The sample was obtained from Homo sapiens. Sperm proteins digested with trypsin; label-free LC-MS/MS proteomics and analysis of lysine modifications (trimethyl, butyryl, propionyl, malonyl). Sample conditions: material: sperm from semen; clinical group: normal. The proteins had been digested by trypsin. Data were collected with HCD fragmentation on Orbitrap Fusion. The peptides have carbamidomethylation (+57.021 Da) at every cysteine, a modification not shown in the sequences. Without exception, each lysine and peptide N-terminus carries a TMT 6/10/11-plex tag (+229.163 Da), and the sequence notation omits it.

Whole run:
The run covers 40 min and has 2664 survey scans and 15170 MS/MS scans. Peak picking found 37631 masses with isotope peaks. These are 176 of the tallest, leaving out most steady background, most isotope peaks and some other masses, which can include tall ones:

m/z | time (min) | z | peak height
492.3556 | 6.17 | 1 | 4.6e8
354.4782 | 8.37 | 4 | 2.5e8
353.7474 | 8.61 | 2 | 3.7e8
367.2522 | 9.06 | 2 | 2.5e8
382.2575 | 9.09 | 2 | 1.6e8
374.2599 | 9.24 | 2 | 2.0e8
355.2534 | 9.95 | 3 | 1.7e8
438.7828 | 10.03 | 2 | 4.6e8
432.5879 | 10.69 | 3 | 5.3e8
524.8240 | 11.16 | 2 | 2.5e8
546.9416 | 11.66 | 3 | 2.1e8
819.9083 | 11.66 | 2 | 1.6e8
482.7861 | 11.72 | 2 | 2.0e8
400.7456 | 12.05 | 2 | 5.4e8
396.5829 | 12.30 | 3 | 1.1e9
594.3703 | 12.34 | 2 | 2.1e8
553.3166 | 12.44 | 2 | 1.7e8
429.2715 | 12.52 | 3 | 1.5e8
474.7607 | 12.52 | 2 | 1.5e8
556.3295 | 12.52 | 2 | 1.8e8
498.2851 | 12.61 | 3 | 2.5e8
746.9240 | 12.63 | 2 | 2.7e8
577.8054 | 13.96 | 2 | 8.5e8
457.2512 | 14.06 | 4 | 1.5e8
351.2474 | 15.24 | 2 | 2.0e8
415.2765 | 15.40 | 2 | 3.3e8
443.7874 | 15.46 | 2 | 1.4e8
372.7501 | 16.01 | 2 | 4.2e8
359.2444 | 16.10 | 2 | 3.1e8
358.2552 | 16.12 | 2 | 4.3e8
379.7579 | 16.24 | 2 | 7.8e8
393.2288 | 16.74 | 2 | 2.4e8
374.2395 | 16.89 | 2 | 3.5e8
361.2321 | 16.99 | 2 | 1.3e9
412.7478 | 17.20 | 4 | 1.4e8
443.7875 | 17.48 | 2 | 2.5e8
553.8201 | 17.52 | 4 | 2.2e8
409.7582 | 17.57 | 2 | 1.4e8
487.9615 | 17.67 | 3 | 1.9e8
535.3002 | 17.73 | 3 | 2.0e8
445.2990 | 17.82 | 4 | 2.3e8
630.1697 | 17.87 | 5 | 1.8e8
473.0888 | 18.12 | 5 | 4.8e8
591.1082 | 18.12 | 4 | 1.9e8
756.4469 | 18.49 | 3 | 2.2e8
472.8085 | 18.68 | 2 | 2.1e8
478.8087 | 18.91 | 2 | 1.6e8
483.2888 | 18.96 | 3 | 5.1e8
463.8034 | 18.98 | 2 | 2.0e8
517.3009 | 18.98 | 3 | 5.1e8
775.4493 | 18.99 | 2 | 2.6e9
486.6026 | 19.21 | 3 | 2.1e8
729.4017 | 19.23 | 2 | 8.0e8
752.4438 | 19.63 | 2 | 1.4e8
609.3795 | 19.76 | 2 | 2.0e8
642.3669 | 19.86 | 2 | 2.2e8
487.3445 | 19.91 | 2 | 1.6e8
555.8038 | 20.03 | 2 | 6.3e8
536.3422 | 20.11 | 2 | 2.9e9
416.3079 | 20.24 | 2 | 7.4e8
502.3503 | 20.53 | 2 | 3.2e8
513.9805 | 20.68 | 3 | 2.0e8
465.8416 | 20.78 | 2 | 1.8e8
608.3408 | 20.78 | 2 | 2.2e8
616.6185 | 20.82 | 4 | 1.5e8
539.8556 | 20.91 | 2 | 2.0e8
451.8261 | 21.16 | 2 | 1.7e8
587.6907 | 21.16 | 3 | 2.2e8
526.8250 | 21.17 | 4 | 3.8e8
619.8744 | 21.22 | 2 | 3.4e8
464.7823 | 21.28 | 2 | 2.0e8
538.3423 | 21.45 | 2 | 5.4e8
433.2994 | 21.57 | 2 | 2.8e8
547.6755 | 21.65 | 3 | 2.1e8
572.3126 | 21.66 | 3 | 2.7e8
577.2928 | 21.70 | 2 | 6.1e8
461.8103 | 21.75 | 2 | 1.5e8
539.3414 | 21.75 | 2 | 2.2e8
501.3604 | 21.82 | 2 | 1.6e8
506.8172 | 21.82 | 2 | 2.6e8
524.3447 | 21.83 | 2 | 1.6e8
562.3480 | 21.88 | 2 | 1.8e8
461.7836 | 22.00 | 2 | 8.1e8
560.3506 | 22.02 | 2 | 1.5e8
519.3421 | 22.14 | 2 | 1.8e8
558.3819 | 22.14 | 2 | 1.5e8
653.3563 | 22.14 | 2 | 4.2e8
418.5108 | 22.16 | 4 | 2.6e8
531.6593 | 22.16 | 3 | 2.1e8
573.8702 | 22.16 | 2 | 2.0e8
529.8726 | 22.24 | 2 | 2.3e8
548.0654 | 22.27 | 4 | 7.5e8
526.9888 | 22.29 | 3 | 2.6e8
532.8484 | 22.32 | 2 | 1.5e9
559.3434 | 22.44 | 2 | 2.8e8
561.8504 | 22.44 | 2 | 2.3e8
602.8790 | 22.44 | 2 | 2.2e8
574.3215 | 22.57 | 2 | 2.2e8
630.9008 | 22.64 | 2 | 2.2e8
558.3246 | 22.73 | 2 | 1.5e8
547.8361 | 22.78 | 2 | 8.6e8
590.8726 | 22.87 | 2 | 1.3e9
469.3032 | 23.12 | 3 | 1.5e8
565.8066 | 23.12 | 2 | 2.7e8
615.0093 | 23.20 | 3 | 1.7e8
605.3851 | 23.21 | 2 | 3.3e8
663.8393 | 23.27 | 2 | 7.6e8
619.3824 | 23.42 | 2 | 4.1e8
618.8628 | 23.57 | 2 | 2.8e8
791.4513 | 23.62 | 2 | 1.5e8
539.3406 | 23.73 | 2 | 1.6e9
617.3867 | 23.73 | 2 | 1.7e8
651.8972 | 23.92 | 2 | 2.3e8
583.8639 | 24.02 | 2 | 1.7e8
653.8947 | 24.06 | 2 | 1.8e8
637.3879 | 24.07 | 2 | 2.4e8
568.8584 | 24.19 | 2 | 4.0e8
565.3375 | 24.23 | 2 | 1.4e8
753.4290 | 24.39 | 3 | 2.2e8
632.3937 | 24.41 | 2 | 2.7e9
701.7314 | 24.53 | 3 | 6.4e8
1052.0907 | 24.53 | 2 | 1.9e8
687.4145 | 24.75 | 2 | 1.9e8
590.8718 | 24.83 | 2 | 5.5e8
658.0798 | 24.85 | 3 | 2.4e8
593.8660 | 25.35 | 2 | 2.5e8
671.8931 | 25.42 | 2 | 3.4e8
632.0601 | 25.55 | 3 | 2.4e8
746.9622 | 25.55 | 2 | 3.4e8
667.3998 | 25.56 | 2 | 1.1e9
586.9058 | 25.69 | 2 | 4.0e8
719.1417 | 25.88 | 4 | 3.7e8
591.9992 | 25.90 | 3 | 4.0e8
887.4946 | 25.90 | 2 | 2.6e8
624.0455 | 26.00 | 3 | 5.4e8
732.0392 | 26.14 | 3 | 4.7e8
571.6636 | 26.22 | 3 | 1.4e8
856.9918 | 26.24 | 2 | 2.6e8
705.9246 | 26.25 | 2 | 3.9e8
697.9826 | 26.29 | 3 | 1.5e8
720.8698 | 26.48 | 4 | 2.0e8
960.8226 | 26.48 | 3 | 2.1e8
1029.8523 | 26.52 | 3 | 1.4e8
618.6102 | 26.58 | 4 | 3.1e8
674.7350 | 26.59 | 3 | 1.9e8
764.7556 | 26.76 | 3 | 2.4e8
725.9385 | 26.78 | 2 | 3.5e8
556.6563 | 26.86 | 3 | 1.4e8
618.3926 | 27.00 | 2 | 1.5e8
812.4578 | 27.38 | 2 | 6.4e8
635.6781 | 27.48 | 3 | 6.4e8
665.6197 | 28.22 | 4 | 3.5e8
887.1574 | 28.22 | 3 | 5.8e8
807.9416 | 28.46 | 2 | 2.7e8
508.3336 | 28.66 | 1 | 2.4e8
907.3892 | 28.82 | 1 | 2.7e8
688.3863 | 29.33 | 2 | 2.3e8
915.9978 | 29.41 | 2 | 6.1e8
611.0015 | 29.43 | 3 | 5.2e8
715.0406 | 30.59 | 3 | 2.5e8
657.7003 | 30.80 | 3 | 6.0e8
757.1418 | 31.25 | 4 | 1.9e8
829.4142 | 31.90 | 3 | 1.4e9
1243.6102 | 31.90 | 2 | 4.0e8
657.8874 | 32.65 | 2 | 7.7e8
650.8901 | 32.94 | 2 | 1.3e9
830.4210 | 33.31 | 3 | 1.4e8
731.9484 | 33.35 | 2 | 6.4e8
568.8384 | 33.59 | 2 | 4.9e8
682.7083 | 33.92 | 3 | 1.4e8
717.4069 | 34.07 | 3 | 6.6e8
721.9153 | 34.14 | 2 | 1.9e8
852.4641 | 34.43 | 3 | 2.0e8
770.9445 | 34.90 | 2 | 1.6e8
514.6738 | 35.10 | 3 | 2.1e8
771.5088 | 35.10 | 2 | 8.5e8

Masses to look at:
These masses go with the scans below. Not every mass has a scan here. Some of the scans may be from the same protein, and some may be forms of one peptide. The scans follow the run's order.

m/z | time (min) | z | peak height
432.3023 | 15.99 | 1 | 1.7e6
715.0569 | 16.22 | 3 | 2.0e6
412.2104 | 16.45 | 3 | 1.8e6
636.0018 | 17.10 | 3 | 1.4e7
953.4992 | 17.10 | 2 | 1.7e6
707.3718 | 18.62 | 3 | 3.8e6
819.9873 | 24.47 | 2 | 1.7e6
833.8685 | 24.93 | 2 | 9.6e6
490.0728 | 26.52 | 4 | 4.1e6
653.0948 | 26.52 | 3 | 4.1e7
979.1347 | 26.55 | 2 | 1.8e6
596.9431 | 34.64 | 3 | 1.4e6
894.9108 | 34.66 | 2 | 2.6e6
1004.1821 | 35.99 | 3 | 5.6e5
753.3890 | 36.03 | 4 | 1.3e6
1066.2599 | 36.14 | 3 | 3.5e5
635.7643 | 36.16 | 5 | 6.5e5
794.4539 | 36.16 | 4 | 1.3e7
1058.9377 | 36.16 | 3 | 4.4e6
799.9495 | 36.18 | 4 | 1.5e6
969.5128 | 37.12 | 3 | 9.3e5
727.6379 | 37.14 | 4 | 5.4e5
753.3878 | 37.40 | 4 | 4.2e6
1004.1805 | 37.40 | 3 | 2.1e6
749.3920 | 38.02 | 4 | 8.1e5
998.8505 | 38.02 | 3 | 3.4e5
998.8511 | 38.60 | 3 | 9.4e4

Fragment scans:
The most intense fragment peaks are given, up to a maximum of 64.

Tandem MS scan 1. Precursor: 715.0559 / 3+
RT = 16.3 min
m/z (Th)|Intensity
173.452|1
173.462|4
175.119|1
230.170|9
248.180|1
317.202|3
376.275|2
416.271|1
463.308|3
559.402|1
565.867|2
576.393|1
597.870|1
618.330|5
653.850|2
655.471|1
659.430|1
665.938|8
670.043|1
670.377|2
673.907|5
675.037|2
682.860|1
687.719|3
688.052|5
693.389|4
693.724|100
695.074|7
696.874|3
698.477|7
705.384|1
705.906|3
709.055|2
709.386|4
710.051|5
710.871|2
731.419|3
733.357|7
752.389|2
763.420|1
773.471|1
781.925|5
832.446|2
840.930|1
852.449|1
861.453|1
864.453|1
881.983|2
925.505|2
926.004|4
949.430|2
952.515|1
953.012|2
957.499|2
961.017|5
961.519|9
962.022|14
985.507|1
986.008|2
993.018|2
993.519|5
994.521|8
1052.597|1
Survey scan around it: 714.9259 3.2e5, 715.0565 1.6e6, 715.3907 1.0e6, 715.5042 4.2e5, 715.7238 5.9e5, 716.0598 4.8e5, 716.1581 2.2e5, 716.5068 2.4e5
Labelled peaks: {"y1+": 376.275, "y2+": 463.308, "y3+": 576.393, "y6++": 597.870, "y8++": 705.906, "y9++": 763.420, "y11++": 864.453, "b1+": 317.202, "b2+": 416.271, "b4+": 618.330, "b5+": 733.357, "b7+": 949.430, "b8++": 653.850, "b9++": 710.871, "b11++": 840.930, "y4-CH4SO+": 659.430, "y5-CH4SO+": 773.471, "y6-CH4SO++": 565.867, "y8-CH4SO++": 673.907, "y9-CH4SO++": 731.419, "y11-CH4SO++": 832.446, "precursor-CH4SO+++": 693.724, "precursor-H2O+++": 709.055, "precursor-NH3+++": 709.386, "intact tag": 230.170}
Ranking: {"SVSDDSEKNM[Oxidation]ISK": 0.90}
From: Cullin-3 (CUL3, Q13618)

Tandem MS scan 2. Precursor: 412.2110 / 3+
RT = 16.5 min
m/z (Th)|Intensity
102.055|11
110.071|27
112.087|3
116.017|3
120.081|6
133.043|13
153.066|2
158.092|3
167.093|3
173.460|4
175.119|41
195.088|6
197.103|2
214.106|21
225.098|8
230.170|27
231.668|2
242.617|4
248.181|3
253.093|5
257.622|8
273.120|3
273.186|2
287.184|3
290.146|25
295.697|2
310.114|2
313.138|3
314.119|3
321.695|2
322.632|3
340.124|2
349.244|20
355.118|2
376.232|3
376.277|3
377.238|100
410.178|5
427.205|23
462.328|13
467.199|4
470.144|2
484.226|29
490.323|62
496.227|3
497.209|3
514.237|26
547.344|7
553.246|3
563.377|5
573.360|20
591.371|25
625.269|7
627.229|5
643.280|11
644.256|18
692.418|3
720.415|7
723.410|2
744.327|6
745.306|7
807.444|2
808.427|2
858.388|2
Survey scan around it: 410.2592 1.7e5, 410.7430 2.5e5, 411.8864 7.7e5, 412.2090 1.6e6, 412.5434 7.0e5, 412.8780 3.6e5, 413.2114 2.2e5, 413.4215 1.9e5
Labelled peaks: {"y1+": 175.119, "y2+": 290.146, "y3+": 427.205, "y3++": 214.106, "y4+": 484.226, "y4++": 242.617, "y5+": 644.256, "y5++": 322.632, "y6+": 745.306, "y7+": 858.388, "b1+": 377.238, "b2+": 490.323, "b3+": 591.371, "b5+": 808.427, "y1-NH3+": 158.092, "y2-NH3+": 273.120, "y3-NH3+": 410.178, "y4-NH3+": 467.199, "y5-NH3+": 627.229, "y5-NH3++": 314.119, "b3-H2O+": 573.360, "a1+": 349.244, "a2+": 462.328, "a3+": 563.377, "int. GH-CO": 167.093, "int. GH": 195.088, "int. HD-CO": 225.098, "int. HD": 253.093, "int. GHD": 310.114, "int. CGH": 355.118, "int. CGHD": 470.144, "immonium H": 110.071, "immonium R-NH3": 112.087, "immonium F": 120.081, "immonium C(cam)": 133.043, "intact tag": 230.170}
Ranking: {"FLTCGHDR": 0.99}
From: Echinoderm microtubule-associated protein-like 3 (EML3, Q32P44)
Probably co-isolated: FLTESHDR (3+, m/z 411.89): y4+ 514.237, y5+ 643.280, b4+ 720.415, y6+ 744.327, b5+ 807.444

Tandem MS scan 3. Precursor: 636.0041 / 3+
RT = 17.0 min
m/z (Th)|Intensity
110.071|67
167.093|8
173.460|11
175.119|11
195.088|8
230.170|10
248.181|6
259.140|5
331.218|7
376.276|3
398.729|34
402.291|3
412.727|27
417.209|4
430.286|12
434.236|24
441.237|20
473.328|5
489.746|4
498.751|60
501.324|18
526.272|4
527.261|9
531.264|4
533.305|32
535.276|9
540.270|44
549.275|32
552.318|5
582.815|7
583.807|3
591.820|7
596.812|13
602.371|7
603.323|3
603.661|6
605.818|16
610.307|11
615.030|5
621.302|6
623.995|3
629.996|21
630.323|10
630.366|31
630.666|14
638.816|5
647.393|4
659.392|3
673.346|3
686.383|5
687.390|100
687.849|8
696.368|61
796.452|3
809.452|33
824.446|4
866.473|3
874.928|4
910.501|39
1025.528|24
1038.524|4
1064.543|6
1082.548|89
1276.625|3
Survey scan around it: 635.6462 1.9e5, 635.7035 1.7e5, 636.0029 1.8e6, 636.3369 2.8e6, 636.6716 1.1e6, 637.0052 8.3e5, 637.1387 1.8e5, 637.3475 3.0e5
Labelled peaks: {"y1+": 175.119, "y4+": 434.236, "y5+": 533.305, "y6+": 696.368, "y7+": 809.452, "y8+": 910.501, "y9+": 1025.528, "y10+": 1082.548, "y11++": 610.307, "y12+": 1276.625, "y12++": 638.816, "b1+": 331.218, "b2+": 430.286, "b3+": 501.324, "b4+": 630.366, "b5+": 687.390, "b6+": 824.446, "b6++": 412.727, "b7++": 441.237, "b8++": 498.751, "b9++": 549.275, "b10++": 605.818, "y2-NH3+": 259.140, "y4-NH3+": 417.209, "y10-H2O+": 1064.543, "b8-H2O++": 489.746, "b9-H2O++": 540.270, "b10-H2O++": 596.812, "a2+": 402.291, "a3+": 473.328, "a4+": 602.371, "a5+": 659.392, "a6+": 796.452, "precursor-H2O+++": 629.996, "precursor-NH3+++": 630.323, "int. GH-CO": 167.093, "int. GH": 195.088, "immonium H": 110.071, "intact tag": 230.170}
Ranking: {"TVAEGHGDTLYVGTTR": 0.99}
From: Echinoderm microtubule-associated protein-like 2 (EML2, O95834)

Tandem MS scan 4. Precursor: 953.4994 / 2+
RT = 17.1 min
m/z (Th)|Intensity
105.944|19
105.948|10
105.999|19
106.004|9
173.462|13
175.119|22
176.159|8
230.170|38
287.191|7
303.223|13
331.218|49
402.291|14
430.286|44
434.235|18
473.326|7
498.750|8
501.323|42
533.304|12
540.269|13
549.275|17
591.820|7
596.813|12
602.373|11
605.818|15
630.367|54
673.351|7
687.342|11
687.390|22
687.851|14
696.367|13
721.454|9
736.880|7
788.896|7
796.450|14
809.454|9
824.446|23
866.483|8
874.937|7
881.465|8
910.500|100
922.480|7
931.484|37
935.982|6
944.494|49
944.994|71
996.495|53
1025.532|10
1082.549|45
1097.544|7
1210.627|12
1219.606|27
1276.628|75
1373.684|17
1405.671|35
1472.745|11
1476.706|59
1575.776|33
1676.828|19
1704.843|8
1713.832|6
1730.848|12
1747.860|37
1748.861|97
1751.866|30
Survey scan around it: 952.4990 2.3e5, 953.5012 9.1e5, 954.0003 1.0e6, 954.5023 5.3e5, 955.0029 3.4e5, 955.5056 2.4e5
The same neutral mass as scan 3, at another charge and at about the same time. The peaks in common include that scan's y4+, y5+, y6+, y7+, y8+, y9+, y10+ and y12+.
Labelled peaks: {"y1+": 175.119, "y4+": 434.235, "y5+": 533.304, "y6+": 696.367, "y7+": 809.454, "y8+": 910.500, "y9+": 1025.532, "y10+": 1082.549, "y11+": 1219.606, "y12+": 1276.628, "y13+": 1405.671, "y14+": 1476.706, "y15+": 1575.776, "b1+": 331.218, "b2+": 430.286, "b3+": 501.323, "b4+": 630.367, "b5+": 687.390, "b6+": 824.446, "b7+": 881.465, "b8+": 996.495, "b8++": 498.750, "b9+": 1097.544, "b9++": 549.275, "b10+": 1210.627, "b10++": 605.818, "b11+": 1373.684, "b11++": 687.342, "b12+": 1472.745, "b12++": 736.880, "b9-H2O++": 540.269, "b10-H2O++": 596.813, "a1+": 303.223, "a2+": 402.291, "a3+": 473.326, "a4+": 602.373, "a6+": 796.450, "precursor-H2O++": 944.494, "intact tag": 230.170, "precursor-H2O++ M+1": 944.994}
Ranking: {"TVAEGHGDTLYVGTTR": 0.99}
From: Echinoderm microtubule-associated protein-like 2 (EML2, O95834)

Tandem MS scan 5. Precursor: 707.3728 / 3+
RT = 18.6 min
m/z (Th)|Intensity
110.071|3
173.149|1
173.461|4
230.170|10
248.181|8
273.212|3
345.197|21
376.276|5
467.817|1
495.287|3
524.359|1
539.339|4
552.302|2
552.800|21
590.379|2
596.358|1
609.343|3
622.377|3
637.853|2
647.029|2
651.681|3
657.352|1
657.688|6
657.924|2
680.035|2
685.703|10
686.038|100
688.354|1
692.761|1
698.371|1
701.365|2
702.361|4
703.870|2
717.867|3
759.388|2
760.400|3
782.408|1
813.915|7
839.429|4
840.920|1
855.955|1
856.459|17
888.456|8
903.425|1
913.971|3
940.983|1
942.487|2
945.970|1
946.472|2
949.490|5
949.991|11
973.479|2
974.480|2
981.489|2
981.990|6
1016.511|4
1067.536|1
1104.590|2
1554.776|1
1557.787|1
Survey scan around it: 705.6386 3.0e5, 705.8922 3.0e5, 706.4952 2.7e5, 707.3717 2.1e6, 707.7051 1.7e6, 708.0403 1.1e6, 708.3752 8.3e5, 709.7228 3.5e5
Labelled peaks: {"y1+": 376.276, "y2+": 539.339, "y5+": 903.425, "y6+": 1016.511, "y11++": 888.456, "b1+": 345.197, "b5++": 495.287, "b6+": 1104.590, "b6++": 552.800, "b7++": 609.343, "b8++": 637.853, "b9++": 717.867, "y3-CH4SO+": 622.377, "y4-CH4SO+": 782.408, "y5-CH4SO+": 839.429, "y7-CH4SO+": 1067.536, "y11-CH4SO++": 856.459, "precursor-CH4SO+++": 686.038, "precursor-H2O+++": 701.365, "intact tag": 230.170}
Ranking: {"N[Deamidated]GKTEDLGCM[Oxidation]YK": 0.99}
From: Cullin-3 (CUL3, Q13618)

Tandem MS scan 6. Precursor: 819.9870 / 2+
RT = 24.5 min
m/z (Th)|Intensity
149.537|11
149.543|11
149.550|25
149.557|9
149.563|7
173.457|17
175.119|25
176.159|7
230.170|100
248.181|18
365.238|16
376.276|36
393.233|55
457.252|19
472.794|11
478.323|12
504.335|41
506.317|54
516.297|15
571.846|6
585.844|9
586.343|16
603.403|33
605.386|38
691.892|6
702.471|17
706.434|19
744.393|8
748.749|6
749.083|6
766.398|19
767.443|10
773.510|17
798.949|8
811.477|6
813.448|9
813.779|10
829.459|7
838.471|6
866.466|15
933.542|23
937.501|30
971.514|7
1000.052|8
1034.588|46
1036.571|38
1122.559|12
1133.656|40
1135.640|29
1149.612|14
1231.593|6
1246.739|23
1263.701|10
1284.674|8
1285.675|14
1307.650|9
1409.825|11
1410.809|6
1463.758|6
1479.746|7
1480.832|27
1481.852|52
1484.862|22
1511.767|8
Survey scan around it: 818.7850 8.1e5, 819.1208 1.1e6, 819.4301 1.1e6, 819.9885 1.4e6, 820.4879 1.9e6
Labelled peaks: {"y1+": 376.276, "y2+": 504.335, "y3+": 603.403, "y4+": 702.471, "y5+": 773.510, "y6+": 933.542, "y7+": 1034.588, "y8+": 1133.656, "y9+": 1246.739, "b1+": 393.233, "b2+": 506.317, "b3+": 605.386, "b4+": 706.434, "b5+": 866.466, "b6+": 937.501, "b7+": 1036.571, "b8+": 1135.640, "b9+": 1263.701, "a1+": 365.238, "a2+": 478.323, "a5+": 838.471, "precursor-NH3++": 811.477, "intact tag": 230.170}
Ranking: {"YIVTCAVVQK": 0.99}
From: Dynein light chain Tctex-type 3 (DYNLT3, P51808)

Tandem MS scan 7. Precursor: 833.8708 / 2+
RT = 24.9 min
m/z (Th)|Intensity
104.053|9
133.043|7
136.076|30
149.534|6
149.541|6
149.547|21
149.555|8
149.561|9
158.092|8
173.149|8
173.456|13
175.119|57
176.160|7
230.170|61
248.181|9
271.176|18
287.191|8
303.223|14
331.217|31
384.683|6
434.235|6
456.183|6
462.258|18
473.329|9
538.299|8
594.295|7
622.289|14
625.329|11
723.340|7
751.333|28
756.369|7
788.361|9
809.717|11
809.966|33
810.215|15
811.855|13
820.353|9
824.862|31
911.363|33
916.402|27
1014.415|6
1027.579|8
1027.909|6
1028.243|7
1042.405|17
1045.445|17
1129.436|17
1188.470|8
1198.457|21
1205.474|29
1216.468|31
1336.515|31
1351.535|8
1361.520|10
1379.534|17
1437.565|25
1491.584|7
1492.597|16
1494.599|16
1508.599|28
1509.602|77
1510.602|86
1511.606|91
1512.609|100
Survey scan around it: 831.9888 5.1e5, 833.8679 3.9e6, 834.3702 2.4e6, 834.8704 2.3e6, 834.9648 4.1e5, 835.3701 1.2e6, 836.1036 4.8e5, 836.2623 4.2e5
Labelled peaks: {"y1+": 175.119, "y4+": 538.299, "y5+": 625.329, "y6+": 756.369, "y7+": 916.402, "y8+": 1045.445, "y9+": 1205.474, "y10+": 1336.515, "b1+": 331.217, "b2+": 462.258, "b3+": 622.289, "b4+": 751.333, "b5+": 911.363, "b6+": 1042.405, "b7+": 1129.436, "b8+": 1216.468, "b9+": 1379.534, "y1-NH3+": 158.092, "y2-NH3+": 271.176, "b8-H2O+": 1198.457, "b9-H2O+": 1361.520, "a1+": 303.223, "a3+": 594.295, "a4+": 723.340, "a6+": 1014.415, "a8+": 1188.470, "a9+": 1351.535, "precursor-H2O++": 824.862, "immonium M": 104.053, "immonium C(cam)": 133.043, "immonium Y": 136.076, "intact tag": 230.170}
Ranking: {"TMCECMSSYLR": 0.99}
From: Cullin-3 (CUL3, Q13618)

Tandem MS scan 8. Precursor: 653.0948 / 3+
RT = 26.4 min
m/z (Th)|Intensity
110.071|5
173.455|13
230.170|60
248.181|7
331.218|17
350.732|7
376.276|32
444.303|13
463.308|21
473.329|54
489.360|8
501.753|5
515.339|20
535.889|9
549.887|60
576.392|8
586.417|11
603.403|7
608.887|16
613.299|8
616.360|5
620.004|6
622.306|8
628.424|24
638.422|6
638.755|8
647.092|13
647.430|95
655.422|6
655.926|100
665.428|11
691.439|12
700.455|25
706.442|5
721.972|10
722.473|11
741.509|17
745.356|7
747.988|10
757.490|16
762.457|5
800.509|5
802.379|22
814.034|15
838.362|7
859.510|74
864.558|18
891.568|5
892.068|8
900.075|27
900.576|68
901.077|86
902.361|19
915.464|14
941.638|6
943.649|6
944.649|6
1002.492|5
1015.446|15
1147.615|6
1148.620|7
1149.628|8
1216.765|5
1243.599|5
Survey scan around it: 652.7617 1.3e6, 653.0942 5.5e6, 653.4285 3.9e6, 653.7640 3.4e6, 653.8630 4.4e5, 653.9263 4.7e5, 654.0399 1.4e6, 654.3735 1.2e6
Labelled peaks: {"y1+": 376.276, "y2+": 463.308, "y3+": 576.392, "y4+": 647.430, "y5+": 762.457, "y6+": 859.510, "y7+": 1216.765, "y7++": 608.887, "y8++": 665.428, "y9++": 721.972, "y10++": 757.490, "y11++": 814.034, "b1+": 331.218, "b2+": 444.303, "b3+": 515.339, "b4+": 628.424, "b5+": 741.509, "b6++": 549.887, "b8++": 655.926, "b9++": 691.439, "b10++": 747.988, "precursor-H2O+++": 647.092, "intact tag": 230.170, "y9++ M+1": 722.473}
Ranking: {"TLALIKPDAISK": 0.99}
From: Nucleoside diphosphate kinase homolog 7 (NME7, Q9Y5B8)
Probably co-isolated: DAEAEGLSGTTLLPK (3+, m/z 654.04): y2+ 473.329, y3+ 586.417, b5+ 745.356, b6+ 802.379, b7+ 915.464, b8+ 1002.492

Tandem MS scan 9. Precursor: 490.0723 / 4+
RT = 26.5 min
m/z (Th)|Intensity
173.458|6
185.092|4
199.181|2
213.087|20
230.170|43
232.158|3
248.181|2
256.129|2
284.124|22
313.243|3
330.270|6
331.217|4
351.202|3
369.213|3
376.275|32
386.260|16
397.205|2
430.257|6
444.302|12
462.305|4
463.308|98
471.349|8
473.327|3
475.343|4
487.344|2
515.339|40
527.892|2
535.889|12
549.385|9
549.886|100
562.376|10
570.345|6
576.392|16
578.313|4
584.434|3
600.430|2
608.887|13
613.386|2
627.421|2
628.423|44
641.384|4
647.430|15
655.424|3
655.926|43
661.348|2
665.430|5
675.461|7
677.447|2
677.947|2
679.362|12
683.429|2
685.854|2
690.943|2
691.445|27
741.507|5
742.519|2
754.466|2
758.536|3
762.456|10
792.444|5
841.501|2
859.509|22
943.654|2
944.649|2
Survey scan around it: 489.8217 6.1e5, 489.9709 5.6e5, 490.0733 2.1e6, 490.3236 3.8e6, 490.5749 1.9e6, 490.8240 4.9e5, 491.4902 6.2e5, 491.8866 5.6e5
The same neutral mass as scan 8, in a different charge state and at about the same time. Recurring here: that scan's y1+, y2+, y3+, y4+, y5+, y6+, y7++ and y8++.
Labelled peaks: {"y1+": 376.275, "y2+": 463.308, "y2++": 232.158, "y3+": 576.392, "y4+": 647.430, "y5+": 762.456, "y6+": 859.509, "y6++": 430.257, "y7++": 608.887, "y8++": 665.430, "b1+": 331.217, "b2+": 444.302, "b3+": 515.339, "b4+": 628.423, "b5+": 741.507, "b6++": 549.886, "b8++": 655.926, "b9++": 691.445, "y6-H2O+": 841.501, "a3+": 487.344, "a4+": 600.430, "int. PD-CO": 185.092, "int. PD": 213.087, "int. PDA": 284.124, "int. PDAI": 397.205, "int. IK": 471.349, "int. KPD": 570.345, "int. LIK": 584.434, "int. KPDA": 641.384, "int. IKPD": 683.429, "intact tag": 230.170}
Ranking: {"TLALIKPDAISK": 0.99}
From: Nucleoside diphosphate kinase homolog 7 (NME7, Q9Y5B8)

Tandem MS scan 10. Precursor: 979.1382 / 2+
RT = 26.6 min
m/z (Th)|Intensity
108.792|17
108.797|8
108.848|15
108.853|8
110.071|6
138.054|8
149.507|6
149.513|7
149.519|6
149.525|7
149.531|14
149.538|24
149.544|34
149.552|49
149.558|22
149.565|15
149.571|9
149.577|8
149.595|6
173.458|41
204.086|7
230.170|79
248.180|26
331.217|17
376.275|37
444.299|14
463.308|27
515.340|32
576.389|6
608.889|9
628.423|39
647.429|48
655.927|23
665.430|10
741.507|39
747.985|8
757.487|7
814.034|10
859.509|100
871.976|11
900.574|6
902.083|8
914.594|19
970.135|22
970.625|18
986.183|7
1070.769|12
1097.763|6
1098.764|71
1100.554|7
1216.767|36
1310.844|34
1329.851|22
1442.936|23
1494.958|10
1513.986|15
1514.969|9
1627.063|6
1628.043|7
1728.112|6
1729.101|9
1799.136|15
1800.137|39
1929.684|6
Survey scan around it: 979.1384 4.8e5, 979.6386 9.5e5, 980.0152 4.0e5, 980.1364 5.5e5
Same neutral mass as scan 8, at another charge and at about the same time. The peaks in common include scan 8's y3+, y4+, y6+, y7+, y7++, y8++, y10++ and y11++.
Labelled peaks: {"y1+": 376.275, "y2+": 463.308, "y3+": 576.389, "y4+": 647.429, "y6+": 859.509, "y7+": 1216.767, "y7++": 608.889, "y8+": 1329.851, "y8++": 665.430, "y9+": 1442.936, "y10+": 1513.986, "y10++": 757.487, "y11+": 1627.063, "y11++": 814.034, "b1+": 331.217, "b2+": 444.299, "b3+": 515.340, "b4+": 628.423, "b5+": 741.507, "b6+": 1098.764, "b8+": 1310.844, "b8++": 655.927, "b10+": 1494.958, "b10++": 747.985, "a6+": 1070.769, "precursor-H2O++": 970.135, "precursor-NH3++": 970.625, "intact tag": 230.170}
Ranking: {"TLALIKPDAISK": 0.99}
From: Nucleoside diphosphate kinase homolog 7 (NME7, Q9Y5B8)

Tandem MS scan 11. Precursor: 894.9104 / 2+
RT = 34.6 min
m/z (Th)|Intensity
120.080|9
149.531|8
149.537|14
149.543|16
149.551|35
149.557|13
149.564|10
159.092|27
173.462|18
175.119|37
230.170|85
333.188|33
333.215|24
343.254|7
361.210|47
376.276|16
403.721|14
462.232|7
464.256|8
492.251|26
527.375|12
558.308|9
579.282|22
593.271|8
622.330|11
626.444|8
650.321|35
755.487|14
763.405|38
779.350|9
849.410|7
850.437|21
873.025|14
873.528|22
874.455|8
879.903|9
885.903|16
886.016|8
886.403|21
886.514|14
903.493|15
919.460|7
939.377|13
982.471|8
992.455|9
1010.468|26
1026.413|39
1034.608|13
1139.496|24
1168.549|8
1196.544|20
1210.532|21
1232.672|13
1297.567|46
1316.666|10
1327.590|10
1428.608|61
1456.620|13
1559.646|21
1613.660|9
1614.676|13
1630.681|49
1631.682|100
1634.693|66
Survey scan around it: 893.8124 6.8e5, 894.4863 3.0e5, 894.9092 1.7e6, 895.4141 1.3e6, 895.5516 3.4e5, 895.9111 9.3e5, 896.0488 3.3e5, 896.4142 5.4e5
Labelled peaks: {"y1+": 175.119, "y3+": 333.188, "y4+": 462.232, "y5+": 593.271, "y6+": 779.350, "y7+": 939.377, "y8+": 1026.413, "y9+": 1139.496, "y10+": 1210.532, "y11+": 1297.567, "y12+": 1428.608, "b1+": 361.210, "b2+": 492.251, "b3+": 579.282, "b4+": 650.321, "b5+": 763.405, "b6+": 850.437, "b7+": 1010.468, "b8+": 1196.544, "b9+": 1327.590, "b10+": 1456.620, "b7-H2O+": 992.455, "a1+": 333.215, "a2+": 464.256, "a7+": 982.471, "a8+": 1168.549, "precursor-H2O++": 885.903, "precursor-NH3++": 886.403, "immonium W": 159.092, "intact tag": 230.170}
Ranking: {"MMSAISCWMESAR": 0.99}
From: Nicotinamide riboside kinase 1 (NMRK1, Q9NWW6)

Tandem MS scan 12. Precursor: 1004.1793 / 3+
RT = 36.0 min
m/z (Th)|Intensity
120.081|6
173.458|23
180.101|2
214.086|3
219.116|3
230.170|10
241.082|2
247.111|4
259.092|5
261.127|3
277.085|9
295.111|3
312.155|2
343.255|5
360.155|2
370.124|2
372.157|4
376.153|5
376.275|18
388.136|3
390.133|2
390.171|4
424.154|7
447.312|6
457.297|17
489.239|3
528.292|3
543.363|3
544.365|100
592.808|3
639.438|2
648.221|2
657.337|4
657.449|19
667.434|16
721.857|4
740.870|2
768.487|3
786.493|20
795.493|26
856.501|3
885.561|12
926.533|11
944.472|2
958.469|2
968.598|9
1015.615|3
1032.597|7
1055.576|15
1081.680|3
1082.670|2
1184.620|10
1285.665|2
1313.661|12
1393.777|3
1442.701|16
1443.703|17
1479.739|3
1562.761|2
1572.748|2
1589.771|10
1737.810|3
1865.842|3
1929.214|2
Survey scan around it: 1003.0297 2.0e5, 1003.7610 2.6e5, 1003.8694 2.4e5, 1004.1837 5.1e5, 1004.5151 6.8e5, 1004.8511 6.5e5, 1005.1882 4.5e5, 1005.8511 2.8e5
Labelled peaks: {"y1+": 376.275, "y2+": 447.312, "y3+": 544.365, "y4+": 657.449, "y5+": 786.493, "y6+": 885.561, "y7+": 1032.597, "b1+": 343.255, "b2+": 457.297, "b4+": 667.434, "b5+": 795.493, "b6+": 926.533, "b7+": 1055.576, "b8+": 1184.620, "b9+": 1313.661, "b10+": 1442.701, "b11+": 1589.771, "b13+": 1865.842, "y4-H2O+": 639.438, "y5-H2O+": 768.487, "y7-CH4SO+": 968.598, "y8-CH4SO+": 1081.680, "b11-NH3+": 1572.748, "a9+": 1285.665, "int. M[Oxidation]V-CO": 219.116, "int. EE-H2O": 241.082, "int. M[Oxidation]V": 247.111, "int. EE": 259.092, "int. IM[Oxidation]": 261.127, "int. M[Oxidation]E": 277.085, "int. FM[Oxidation]": 295.111, "int. EEE-H2O": 370.124, "int. M[Oxidation]EI-H2O": 372.157, "int. M[Oxidation]VE": 376.153, "int. EEE": 388.136, "int. MEE": 390.133, "int. M[Oxidation]EI": 390.171, "int. EFM[Oxidation]": 424.154, "int. EIM[Oxidation]V": 489.239, "immonium F": 120.081, "intact tag": 230.170, "b10+ M+1": 1443.703}
Ranking: {"INPLQMEEEEFM[Oxidation]EIM[Oxidation]VEIPAK": 0.99}
From: Sperm protein associated with the nucleus on the X chromosome C (SPANXC, Q9NY87) (or a close relative)

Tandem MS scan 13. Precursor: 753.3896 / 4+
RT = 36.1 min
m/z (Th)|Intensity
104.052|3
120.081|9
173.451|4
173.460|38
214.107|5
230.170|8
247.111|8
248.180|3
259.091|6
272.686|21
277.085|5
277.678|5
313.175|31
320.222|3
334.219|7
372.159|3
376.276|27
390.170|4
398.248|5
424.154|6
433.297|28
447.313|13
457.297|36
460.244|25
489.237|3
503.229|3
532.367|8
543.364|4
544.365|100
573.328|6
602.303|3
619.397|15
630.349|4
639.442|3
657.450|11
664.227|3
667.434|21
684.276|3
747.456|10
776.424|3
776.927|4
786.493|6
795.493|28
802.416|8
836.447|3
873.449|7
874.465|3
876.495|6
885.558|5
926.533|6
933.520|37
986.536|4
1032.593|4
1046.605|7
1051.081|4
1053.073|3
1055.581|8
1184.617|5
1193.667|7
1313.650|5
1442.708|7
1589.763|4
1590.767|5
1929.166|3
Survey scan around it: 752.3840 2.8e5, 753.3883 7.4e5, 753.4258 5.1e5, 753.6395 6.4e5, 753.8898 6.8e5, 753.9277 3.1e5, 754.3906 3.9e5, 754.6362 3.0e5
The same neutral mass as scan 12, at another charge and at about the same time. Recurring here: scan 12's b11+, y1+, y2+, y3+, y4+, y5+, y6+ and y7+.
Labelled peaks: {"y1+": 376.276, "y2+": 447.313, "y3+": 544.365, "y3++": 272.686, "y4+": 657.450, "y5+": 786.493, "y6+": 885.558, "y7+": 1032.593, "b2+": 457.297, "b4+": 667.434, "b5+": 795.493, "b6+": 926.533, "b7+": 1055.581, "b8+": 1184.617, "b9+": 1313.650, "b10+": 1442.708, "b11+": 1589.763, "y4-H2O+": 639.442, "int. M[Oxidation]V": 247.111, "int. EE": 259.091, "int. M[Oxidation]E": 277.085, "int. M[Oxidation]EI-H2O": 372.159, "int. M[Oxidation]EI": 390.170, "int. EFM[Oxidation]": 424.154, "int. EIM[Oxidation]V": 489.237, "immonium M": 104.052, "immonium F": 120.081, "intact tag": 230.170, "b11+ M+1": 1590.767}
Ranking: {"INPLQMEEEEFM[Oxidation]EIM[Oxidation]VEIPAK": 0.99}
From: Sperm protein associated with the nucleus on the X chromosome C (SPANXC, Q9NY87) (or a close relative)

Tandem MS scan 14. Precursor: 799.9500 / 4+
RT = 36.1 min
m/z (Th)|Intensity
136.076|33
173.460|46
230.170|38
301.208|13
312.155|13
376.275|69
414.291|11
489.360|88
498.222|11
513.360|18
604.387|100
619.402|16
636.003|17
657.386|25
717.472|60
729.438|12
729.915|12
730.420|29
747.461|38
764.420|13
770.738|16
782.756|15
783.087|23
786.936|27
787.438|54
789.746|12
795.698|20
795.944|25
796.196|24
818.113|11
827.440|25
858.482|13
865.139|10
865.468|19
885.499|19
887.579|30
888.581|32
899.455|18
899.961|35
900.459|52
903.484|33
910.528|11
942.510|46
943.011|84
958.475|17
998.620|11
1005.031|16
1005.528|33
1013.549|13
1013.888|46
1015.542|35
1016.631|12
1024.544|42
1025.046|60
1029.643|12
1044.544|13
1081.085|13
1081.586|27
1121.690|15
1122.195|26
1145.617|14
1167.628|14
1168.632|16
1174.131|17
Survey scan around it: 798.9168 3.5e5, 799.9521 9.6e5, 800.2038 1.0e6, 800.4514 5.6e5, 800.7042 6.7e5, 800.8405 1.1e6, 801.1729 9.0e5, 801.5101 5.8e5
Labelled peaks: nothing assigned
Ranking: unknown

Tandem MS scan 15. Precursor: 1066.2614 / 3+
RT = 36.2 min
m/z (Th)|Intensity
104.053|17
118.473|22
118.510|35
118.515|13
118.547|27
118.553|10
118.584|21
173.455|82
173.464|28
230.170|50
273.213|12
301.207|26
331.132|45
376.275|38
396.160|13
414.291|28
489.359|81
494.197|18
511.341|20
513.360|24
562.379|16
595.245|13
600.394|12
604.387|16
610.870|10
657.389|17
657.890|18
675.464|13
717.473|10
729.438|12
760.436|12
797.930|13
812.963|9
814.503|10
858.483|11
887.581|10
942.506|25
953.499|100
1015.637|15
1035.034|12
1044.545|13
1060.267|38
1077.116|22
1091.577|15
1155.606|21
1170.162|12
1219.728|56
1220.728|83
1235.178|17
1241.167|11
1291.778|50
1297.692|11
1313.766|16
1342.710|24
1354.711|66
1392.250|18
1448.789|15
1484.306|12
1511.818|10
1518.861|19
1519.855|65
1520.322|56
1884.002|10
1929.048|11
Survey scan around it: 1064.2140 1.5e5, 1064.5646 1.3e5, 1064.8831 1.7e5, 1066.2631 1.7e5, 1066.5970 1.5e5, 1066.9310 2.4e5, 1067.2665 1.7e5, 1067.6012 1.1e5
Labelled peaks: nothing assigned
Ranking: unassigned

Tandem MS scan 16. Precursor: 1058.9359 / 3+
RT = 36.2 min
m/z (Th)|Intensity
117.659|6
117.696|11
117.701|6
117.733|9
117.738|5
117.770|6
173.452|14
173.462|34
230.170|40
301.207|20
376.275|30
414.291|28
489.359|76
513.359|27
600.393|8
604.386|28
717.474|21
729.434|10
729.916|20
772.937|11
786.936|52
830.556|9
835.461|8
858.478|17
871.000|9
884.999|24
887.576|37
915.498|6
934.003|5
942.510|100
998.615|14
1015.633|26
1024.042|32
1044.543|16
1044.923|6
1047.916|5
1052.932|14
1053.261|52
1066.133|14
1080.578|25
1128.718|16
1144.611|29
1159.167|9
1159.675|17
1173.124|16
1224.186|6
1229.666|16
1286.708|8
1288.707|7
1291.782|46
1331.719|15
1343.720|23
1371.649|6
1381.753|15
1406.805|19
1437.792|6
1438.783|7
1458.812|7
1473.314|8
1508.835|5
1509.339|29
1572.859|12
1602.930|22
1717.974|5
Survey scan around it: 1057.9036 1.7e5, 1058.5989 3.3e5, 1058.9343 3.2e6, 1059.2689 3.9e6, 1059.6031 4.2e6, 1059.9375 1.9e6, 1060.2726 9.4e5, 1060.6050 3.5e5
Labelled peaks: {"y1+": 376.275, "y2+": 489.359, "y3+": 604.386, "y4+": 717.474, "y5+": 830.556, "y6+": 887.576, "y7+": 1015.633, "y8+": 1128.718, "y9+": 1291.782, "y10+": 1406.805, "y12+": 1602.930, "y15++": 1066.133, "y17++": 1159.167, "y20++": 1331.719, "y22++": 1437.792, "b1+": 301.207, "b2+": 414.291, "b3+": 513.359, "b4+": 600.393, "b5+": 729.434, "b6+": 858.478, "b7+": 915.498, "b8+": 1044.543, "b10+": 1458.812, "b10++": 729.916, "b11+": 1572.859, "b11++": 786.936, "b12++": 835.461, "b13++": 884.999, "b14++": 942.510, "b15++": 1024.042, "b16++": 1080.578, "b17++": 1144.611, "b18++": 1173.124, "b19++": 1229.666, "b21++": 1343.720, "y7-NH3+": 998.615, "b14-NH3++": 934.003, "precursor-H2O+++": 1052.932, "precursor-NH3+++": 1053.261, "intact tag": 230.170, "y17++ M+1": 1159.675}
Ranking: {"ALVSEEGEGKNPVDYIQGLLDLK": 0.99}
From: Cullin-3 (CUL3, Q13618)

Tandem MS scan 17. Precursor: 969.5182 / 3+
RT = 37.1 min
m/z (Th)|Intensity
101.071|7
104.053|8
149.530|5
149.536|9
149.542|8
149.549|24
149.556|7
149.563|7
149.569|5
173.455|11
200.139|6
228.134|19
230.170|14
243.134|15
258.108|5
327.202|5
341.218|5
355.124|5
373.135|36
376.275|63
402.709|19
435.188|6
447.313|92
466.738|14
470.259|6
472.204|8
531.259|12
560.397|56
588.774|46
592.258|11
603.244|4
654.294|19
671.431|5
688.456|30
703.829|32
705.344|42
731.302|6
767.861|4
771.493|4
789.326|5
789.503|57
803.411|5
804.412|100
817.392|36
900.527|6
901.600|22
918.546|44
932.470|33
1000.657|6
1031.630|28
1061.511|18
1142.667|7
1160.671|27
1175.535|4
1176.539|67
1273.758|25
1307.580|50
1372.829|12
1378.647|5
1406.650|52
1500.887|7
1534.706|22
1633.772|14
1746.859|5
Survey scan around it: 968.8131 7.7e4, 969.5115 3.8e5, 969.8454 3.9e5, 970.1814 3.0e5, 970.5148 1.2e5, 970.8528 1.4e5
Labelled peaks: {"y1+": 376.275, "y2+": 447.313, "y3+": 560.397, "y4+": 688.456, "y5+": 789.503, "y6+": 918.546, "y7+": 1031.630, "y8+": 1160.671, "y9+": 1273.758, "y10+": 1372.829, "y11+": 1500.887, "b3+": 592.258, "b4+": 705.344, "b5+": 804.412, "b6+": 932.470, "b7+": 1061.511, "b8+": 1176.539, "b9+": 1307.580, "b10+": 1406.650, "b11+": 1534.706, "b12+": 1633.772, "b13+": 1746.859, "y4-NH3+": 671.431, "y5-H2O+": 771.493, "y6-H2O+": 900.527, "y8-H2O+": 1142.667, "a10+": 1378.647, "int. VQ-CO": 200.139, "int. VQ": 228.134, "int. LE": 243.134, "int. QE": 258.108, "int. VQV": 327.202, "int. LVQ": 341.218, "int. QED-H2O": 355.124, "int. QED": 373.135, "int. LVQE": 470.259, "int. VQED": 472.204, "immonium Q": 101.071, "immonium M": 104.053, "intact tag": 230.170}
Ranking: {"DSCLVQEDMVQVLELETQLAK": 0.99}
From: Membrane metallo-endopeptidase-like 1 (MMEL1, Q495T6)

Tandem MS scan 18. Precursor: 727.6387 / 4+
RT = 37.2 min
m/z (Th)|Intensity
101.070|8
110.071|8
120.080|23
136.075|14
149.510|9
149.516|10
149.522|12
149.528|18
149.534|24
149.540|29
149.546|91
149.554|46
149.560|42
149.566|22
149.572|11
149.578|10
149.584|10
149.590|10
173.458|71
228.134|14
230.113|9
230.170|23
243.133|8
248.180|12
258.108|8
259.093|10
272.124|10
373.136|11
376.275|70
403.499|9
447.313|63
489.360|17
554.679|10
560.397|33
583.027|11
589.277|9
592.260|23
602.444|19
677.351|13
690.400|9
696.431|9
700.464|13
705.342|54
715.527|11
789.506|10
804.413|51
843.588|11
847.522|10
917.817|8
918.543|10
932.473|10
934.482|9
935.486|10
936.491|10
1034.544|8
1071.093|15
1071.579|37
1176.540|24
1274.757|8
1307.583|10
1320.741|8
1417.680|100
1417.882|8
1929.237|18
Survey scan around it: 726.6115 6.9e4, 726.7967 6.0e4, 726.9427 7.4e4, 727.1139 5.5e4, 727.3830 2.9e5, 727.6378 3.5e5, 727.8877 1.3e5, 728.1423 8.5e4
Labelled peaks: {"y1+": 376.275, "y2+": 447.313, "y3+": 560.397, "y5+": 789.506, "y6+": 918.543, "b3+": 592.260, "b4+": 705.342, "b5+": 804.413, "b6+": 932.473, "b8+": 1176.540, "b9+": 1307.583, "a4+": 677.351, "int. QED": 373.136, "immonium Q": 101.070, "intact tag": 230.170}
Ranking: {"DSCLVQEDMVQVLELETQLAK as its M+1 isotope": 0.98}
From: Membrane metallo-endopeptidase-like 1 (MMEL1, Q495T6)

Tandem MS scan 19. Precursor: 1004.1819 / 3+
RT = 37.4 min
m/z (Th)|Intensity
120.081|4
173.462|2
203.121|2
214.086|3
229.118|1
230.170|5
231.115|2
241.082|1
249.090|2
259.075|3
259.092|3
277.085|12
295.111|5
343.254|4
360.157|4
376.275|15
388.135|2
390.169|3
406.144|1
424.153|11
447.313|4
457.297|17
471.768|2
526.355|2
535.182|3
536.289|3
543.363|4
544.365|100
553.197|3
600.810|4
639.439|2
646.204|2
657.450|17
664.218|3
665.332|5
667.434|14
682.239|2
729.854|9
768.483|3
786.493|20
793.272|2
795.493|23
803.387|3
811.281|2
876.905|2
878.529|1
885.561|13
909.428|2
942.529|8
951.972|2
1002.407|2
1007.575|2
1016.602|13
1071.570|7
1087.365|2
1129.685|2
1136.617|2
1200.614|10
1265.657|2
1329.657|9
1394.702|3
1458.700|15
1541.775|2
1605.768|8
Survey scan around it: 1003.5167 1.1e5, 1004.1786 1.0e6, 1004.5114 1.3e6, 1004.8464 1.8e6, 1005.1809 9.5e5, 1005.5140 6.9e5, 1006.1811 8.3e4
Same neutral mass as scan 13, in a different charge state. A modification may sit on another residue here, which would move the fragments between the two sites. Shared peaks include that scan's b4+, b5+, y1+, y2+, y3+, y4+, y5+ and y6+.
Labelled peaks: {"y1+": 376.275, "y2+": 447.313, "y3+": 544.365, "y4+": 657.450, "y5+": 786.493, "y6+": 885.561, "y7+": 1016.602, "y8+": 1129.685, "b1+": 343.254, "b2+": 457.297, "b4+": 667.434, "b5+": 795.493, "b6+": 942.529, "b7+": 1071.570, "b8+": 1200.614, "b9+": 1329.657, "b10+": 1458.700, "b11+": 1605.768, "y4-H2O+": 639.439, "y5-H2O+": 768.483, "b6-CH4SO+": 878.529, "b7-CH4SO+": 1007.575, "b8-CH4SO+": 1136.617, "b9-CH4SO+": 1265.657, "b10-CH4SO+": 1394.702, "b11-CH4SO+": 1541.775, "a3+": 526.355, "int. MV-CO": 203.121, "int. VE": 229.118, "int. MV": 231.115, "int. EE-H2O": 241.082, "int. M[Oxidation]E-CO": 249.090, "int. M[Oxidation]E-H2O": 259.075, "int. EE": 259.092, "int. M[Oxidation]E": 277.085, "int. FM[Oxidation]": 295.111, "int. MVE": 360.157, "int. EEE": 388.135, "int. M[Oxidation]EI": 390.169, "int. EFM[Oxidation]-H2O": 406.144, "int. EFM[Oxidation]": 424.153, "int. EEFM[Oxidation]": 553.197, "immonium F": 120.081, "intact tag": 230.170}
Ranking: {"INPLQM[Oxidation]EEEEFM[Oxidation]EIMVEIPAK": 0.99}
From: Sperm protein associated with the nucleus on the X chromosome C (SPANXC, Q9NY87) (or a close relative)

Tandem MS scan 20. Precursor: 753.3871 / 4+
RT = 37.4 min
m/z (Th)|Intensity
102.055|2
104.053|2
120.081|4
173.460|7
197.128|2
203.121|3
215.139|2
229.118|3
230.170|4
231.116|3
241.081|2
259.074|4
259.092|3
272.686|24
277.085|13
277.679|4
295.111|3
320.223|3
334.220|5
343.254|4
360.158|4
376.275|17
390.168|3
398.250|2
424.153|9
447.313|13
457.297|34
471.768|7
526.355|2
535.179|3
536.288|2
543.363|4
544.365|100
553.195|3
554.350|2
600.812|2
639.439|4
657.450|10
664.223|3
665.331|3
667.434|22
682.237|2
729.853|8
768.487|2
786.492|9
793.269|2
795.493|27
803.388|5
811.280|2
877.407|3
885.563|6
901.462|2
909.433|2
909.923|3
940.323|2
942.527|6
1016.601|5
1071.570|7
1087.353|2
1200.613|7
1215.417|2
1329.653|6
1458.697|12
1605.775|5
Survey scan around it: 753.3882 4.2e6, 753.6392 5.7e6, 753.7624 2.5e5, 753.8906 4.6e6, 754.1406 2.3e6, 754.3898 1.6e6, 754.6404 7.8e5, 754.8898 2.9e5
The same neutral mass as scan 12, at another charge. A modification may sit on another residue here, which would move the fragments between the two sites. Recurring here: scan 12's b4+, b5+, y1+, y2+, y3+, y4+, y5+ and y6+.
Labelled peaks: {"y1+": 376.275, "y2+": 447.313, "y3+": 544.365, "y3++": 272.686, "y4+": 657.450, "y5+": 786.492, "y6+": 885.563, "y7+": 1016.601, "b1+": 343.254, "b2+": 457.297, "b3+": 554.350, "b4+": 667.434, "b5+": 795.493, "b6+": 942.527, "b7+": 1071.570, "b8+": 1200.613, "b9+": 1329.653, "b10+": 1458.697, "b11+": 1605.775, "y4-H2O+": 639.439, "y5-H2O+": 768.487, "a3+": 526.355, "int. MV-CO": 203.121, "int. VE": 229.118, "int. MV": 231.116, "int. EE-H2O": 241.081, "int. M[Oxidation]E-H2O": 259.074, "int. EE": 259.092, "int. M[Oxidation]E": 277.085, "int. FM[Oxidation]": 295.111, "int. MVE": 360.158, "int. M[Oxidation]EI": 390.168, "int. EFM[Oxidation]": 424.153, "int. EEFM[Oxidation]": 553.195, "immonium E": 102.055, "immonium M": 104.053, "immonium F": 120.081, "intact tag": 230.170}
Ranking: {"INPLQM[Oxidation]EEEEFM[Oxidation]EIMVEIPAK": 0.95}
From: Sperm protein associated with the nucleus on the X chromosome C (SPANXC, Q9NY87) (or a close relative)

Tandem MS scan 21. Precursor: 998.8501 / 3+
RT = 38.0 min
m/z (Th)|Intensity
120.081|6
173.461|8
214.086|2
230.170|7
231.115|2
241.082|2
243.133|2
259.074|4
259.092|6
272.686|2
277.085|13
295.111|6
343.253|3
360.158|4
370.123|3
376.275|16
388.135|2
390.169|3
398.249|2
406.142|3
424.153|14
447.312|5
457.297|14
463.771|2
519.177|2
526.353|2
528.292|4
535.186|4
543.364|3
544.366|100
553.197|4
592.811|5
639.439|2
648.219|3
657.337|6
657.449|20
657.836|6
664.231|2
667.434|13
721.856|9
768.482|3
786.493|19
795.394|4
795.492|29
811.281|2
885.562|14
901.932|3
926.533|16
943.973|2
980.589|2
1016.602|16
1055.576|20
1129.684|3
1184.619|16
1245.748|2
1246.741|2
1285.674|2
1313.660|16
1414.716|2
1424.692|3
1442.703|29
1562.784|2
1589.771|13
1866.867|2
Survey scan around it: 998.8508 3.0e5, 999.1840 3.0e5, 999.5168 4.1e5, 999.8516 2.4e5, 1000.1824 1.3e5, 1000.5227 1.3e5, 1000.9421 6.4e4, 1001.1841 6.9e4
Relative to scan 12, this peptide measures about 15.99 Da lighter. The peaks in common include scan 12's b10+, b11+, y1+, y2+, y3+, y4+, y5+ and y6+. Moved by the same mass: that scan's y7+ to 1016.602.
Labelled peaks: {"y1+": 376.275, "y2+": 447.312, "y3+": 544.366, "y3++": 272.686, "y4+": 657.449, "y5+": 786.493, "y6+": 885.562, "y7+": 1016.602, "y8+": 1129.684, "b1+": 343.253, "b2+": 457.297, "b4+": 667.434, "b5+": 795.492, "b6+": 926.533, "b7+": 1055.576, "b8+": 1184.619, "b9+": 1313.660, "b10+": 1442.703, "b11+": 1589.771, "y4-H2O+": 639.439, "y5-H2O+": 768.482, "b10-H2O+": 1424.692, "a3+": 526.353, "a9+": 1285.674, "a10+": 1414.716, "int. MV": 231.115, "int. EE-H2O": 241.082, "int. EI": 243.133, "int. M[Oxidation]E-H2O": 259.074, "int. EE": 259.092, "int. M[Oxidation]E": 277.085, "int. FM[Oxidation]": 295.111, "int. MVE": 360.158, "int. EEE-H2O": 370.123, "int. EEE": 388.135, "int. M[Oxidation]EI": 390.169, "int. EFM[Oxidation]-H2O": 406.142, "int. EFM[Oxidation]": 424.153, "int. MEEE": 519.177, "int. EEFM[Oxidation]": 553.197, "immonium F": 120.081, "intact tag": 230.170}
Ranking: {"INPLQMEEEEFM[Oxidation]EIMVEIPAK": 0.99}
From: Sperm protein associated with the nucleus on the X chromosome C (SPANXC, Q9NY87) (or a close relative)

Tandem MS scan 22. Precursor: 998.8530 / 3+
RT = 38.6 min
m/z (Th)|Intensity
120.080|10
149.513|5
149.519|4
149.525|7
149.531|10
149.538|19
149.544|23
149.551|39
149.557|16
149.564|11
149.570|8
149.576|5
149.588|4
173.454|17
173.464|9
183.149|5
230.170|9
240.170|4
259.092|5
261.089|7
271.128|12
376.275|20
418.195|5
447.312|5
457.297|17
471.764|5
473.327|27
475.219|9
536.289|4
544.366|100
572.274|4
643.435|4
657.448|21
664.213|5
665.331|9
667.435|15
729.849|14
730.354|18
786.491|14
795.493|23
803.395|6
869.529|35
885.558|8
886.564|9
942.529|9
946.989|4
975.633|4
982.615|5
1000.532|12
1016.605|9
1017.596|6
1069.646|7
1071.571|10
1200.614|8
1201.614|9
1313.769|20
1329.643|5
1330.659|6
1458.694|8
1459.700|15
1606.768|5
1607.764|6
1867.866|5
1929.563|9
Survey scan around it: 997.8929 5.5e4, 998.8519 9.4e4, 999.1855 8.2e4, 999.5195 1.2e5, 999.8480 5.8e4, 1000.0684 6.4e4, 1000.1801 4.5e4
Same precursor as scan 21. A modification may sit on another residue here, which would move the fragments between the two sites. Shared peaks include scan 21's b5+, y1+, y2+, y3+, y4+, y5+, y6+ and y7+.
Labelled peaks: {"y1+": 376.275, "y2+": 447.312, "y3+": 544.366, "y4+": 657.448, "y5+": 786.491, "y6+": 885.558, "y7+": 1016.605, "b2+": 457.297, "b4+": 667.435, "b5+": 795.493, "b6+": 942.529, "b7+": 1071.571, "b8+": 1200.614, "b9+": 1329.643, "b10+": 1458.694, "immonium F": 120.080, "intact tag": 230.170, "b8+ M+1": 1201.614}
Ranking: {"INPLQM[Oxidation]EEEEFMEIMVEIPAK": 0.99}
From: Sperm protein associated with the nucleus on the X chromosome C (SPANXC, Q9NY87) (or a close relative)

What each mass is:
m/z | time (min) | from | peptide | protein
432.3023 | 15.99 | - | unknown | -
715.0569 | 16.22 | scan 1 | SVSDDSEKNM[Oxidation]ISK | CUL3
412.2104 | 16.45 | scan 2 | FLTCGHDR | EML3
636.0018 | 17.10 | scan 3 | TVAEGHGDTLYVGTTR | EML2
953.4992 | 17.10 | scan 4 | TVAEGHGDTLYVGTTR | EML2
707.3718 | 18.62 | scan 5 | N[Deamidated]GKTEDLGCM[Oxidation]YK | CUL3
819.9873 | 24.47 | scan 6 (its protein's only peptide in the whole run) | YIVTCAVVQK | DYNLT3 (rests on one peptide)
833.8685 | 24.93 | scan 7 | TMCECMSSYLR | CUL3
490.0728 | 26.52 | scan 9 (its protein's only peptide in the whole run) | TLALIKPDAISK | NME7 (rests on one peptide)
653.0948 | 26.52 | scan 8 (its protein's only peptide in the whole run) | TLALIKPDAISK | NME7 (rests on one peptide)
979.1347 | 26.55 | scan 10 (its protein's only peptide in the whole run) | TLALIKPDAISK | NME7 (rests on one peptide)
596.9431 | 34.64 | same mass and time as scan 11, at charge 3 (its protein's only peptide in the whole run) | MMSAISCWMESAR | NMRK1 (rests on one peptide)
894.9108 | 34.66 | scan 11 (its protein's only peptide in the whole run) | MMSAISCWMESAR | NMRK1 (rests on one peptide)
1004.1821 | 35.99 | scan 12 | INPLQMEEEEFM[Oxidation]EIM[Oxidation]VEIPAK | SPANXC (or a close relative)
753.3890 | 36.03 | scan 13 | INPLQMEEEEFM[Oxidation]EIM[Oxidation]VEIPAK | SPANXC (or a close relative)
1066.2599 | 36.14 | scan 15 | unknown | -
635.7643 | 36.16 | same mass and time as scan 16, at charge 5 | ALVSEEGEGKNPVDYIQGLLDLK | CUL3
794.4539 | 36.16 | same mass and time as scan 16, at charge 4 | ALVSEEGEGKNPVDYIQGLLDLK | CUL3
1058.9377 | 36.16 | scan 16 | ALVSEEGEGKNPVDYIQGLLDLK | CUL3
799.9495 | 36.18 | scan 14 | unknown | -
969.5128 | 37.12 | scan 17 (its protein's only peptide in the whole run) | DSCLVQEDMVQVLELETQLAK | MMEL1 (rests on one peptide)
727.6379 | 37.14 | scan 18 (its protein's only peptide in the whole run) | DSCLVQEDMVQVLELETQLAK as its M+1 isotope | MMEL1 (rests on one peptide)
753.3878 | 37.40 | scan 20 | INPLQM[Oxidation]EEEEFM[Oxidation]EIMVEIPAK | SPANXC (or a close relative)
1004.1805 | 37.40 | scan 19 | INPLQM[Oxidation]EEEEFM[Oxidation]EIMVEIPAK | SPANXC (or a close relative)
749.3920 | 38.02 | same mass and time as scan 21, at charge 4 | INPLQMEEEEFM[Oxidation]EIMVEIPAK | SPANXC (or a close relative)
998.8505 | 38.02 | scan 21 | INPLQMEEEEFM[Oxidation]EIMVEIPAK | SPANXC (or a close relative)
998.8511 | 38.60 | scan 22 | INPLQM[Oxidation]EEEEFMEIMVEIPAK | SPANXC (or a close relative)

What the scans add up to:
- Scans 1, 5, 7 and 16: 4 peptides of Cullin-3 (CUL3, Q13618). These scans cover residues 290-301, 312-322, 327-349 and 445-457 of its 768 residues.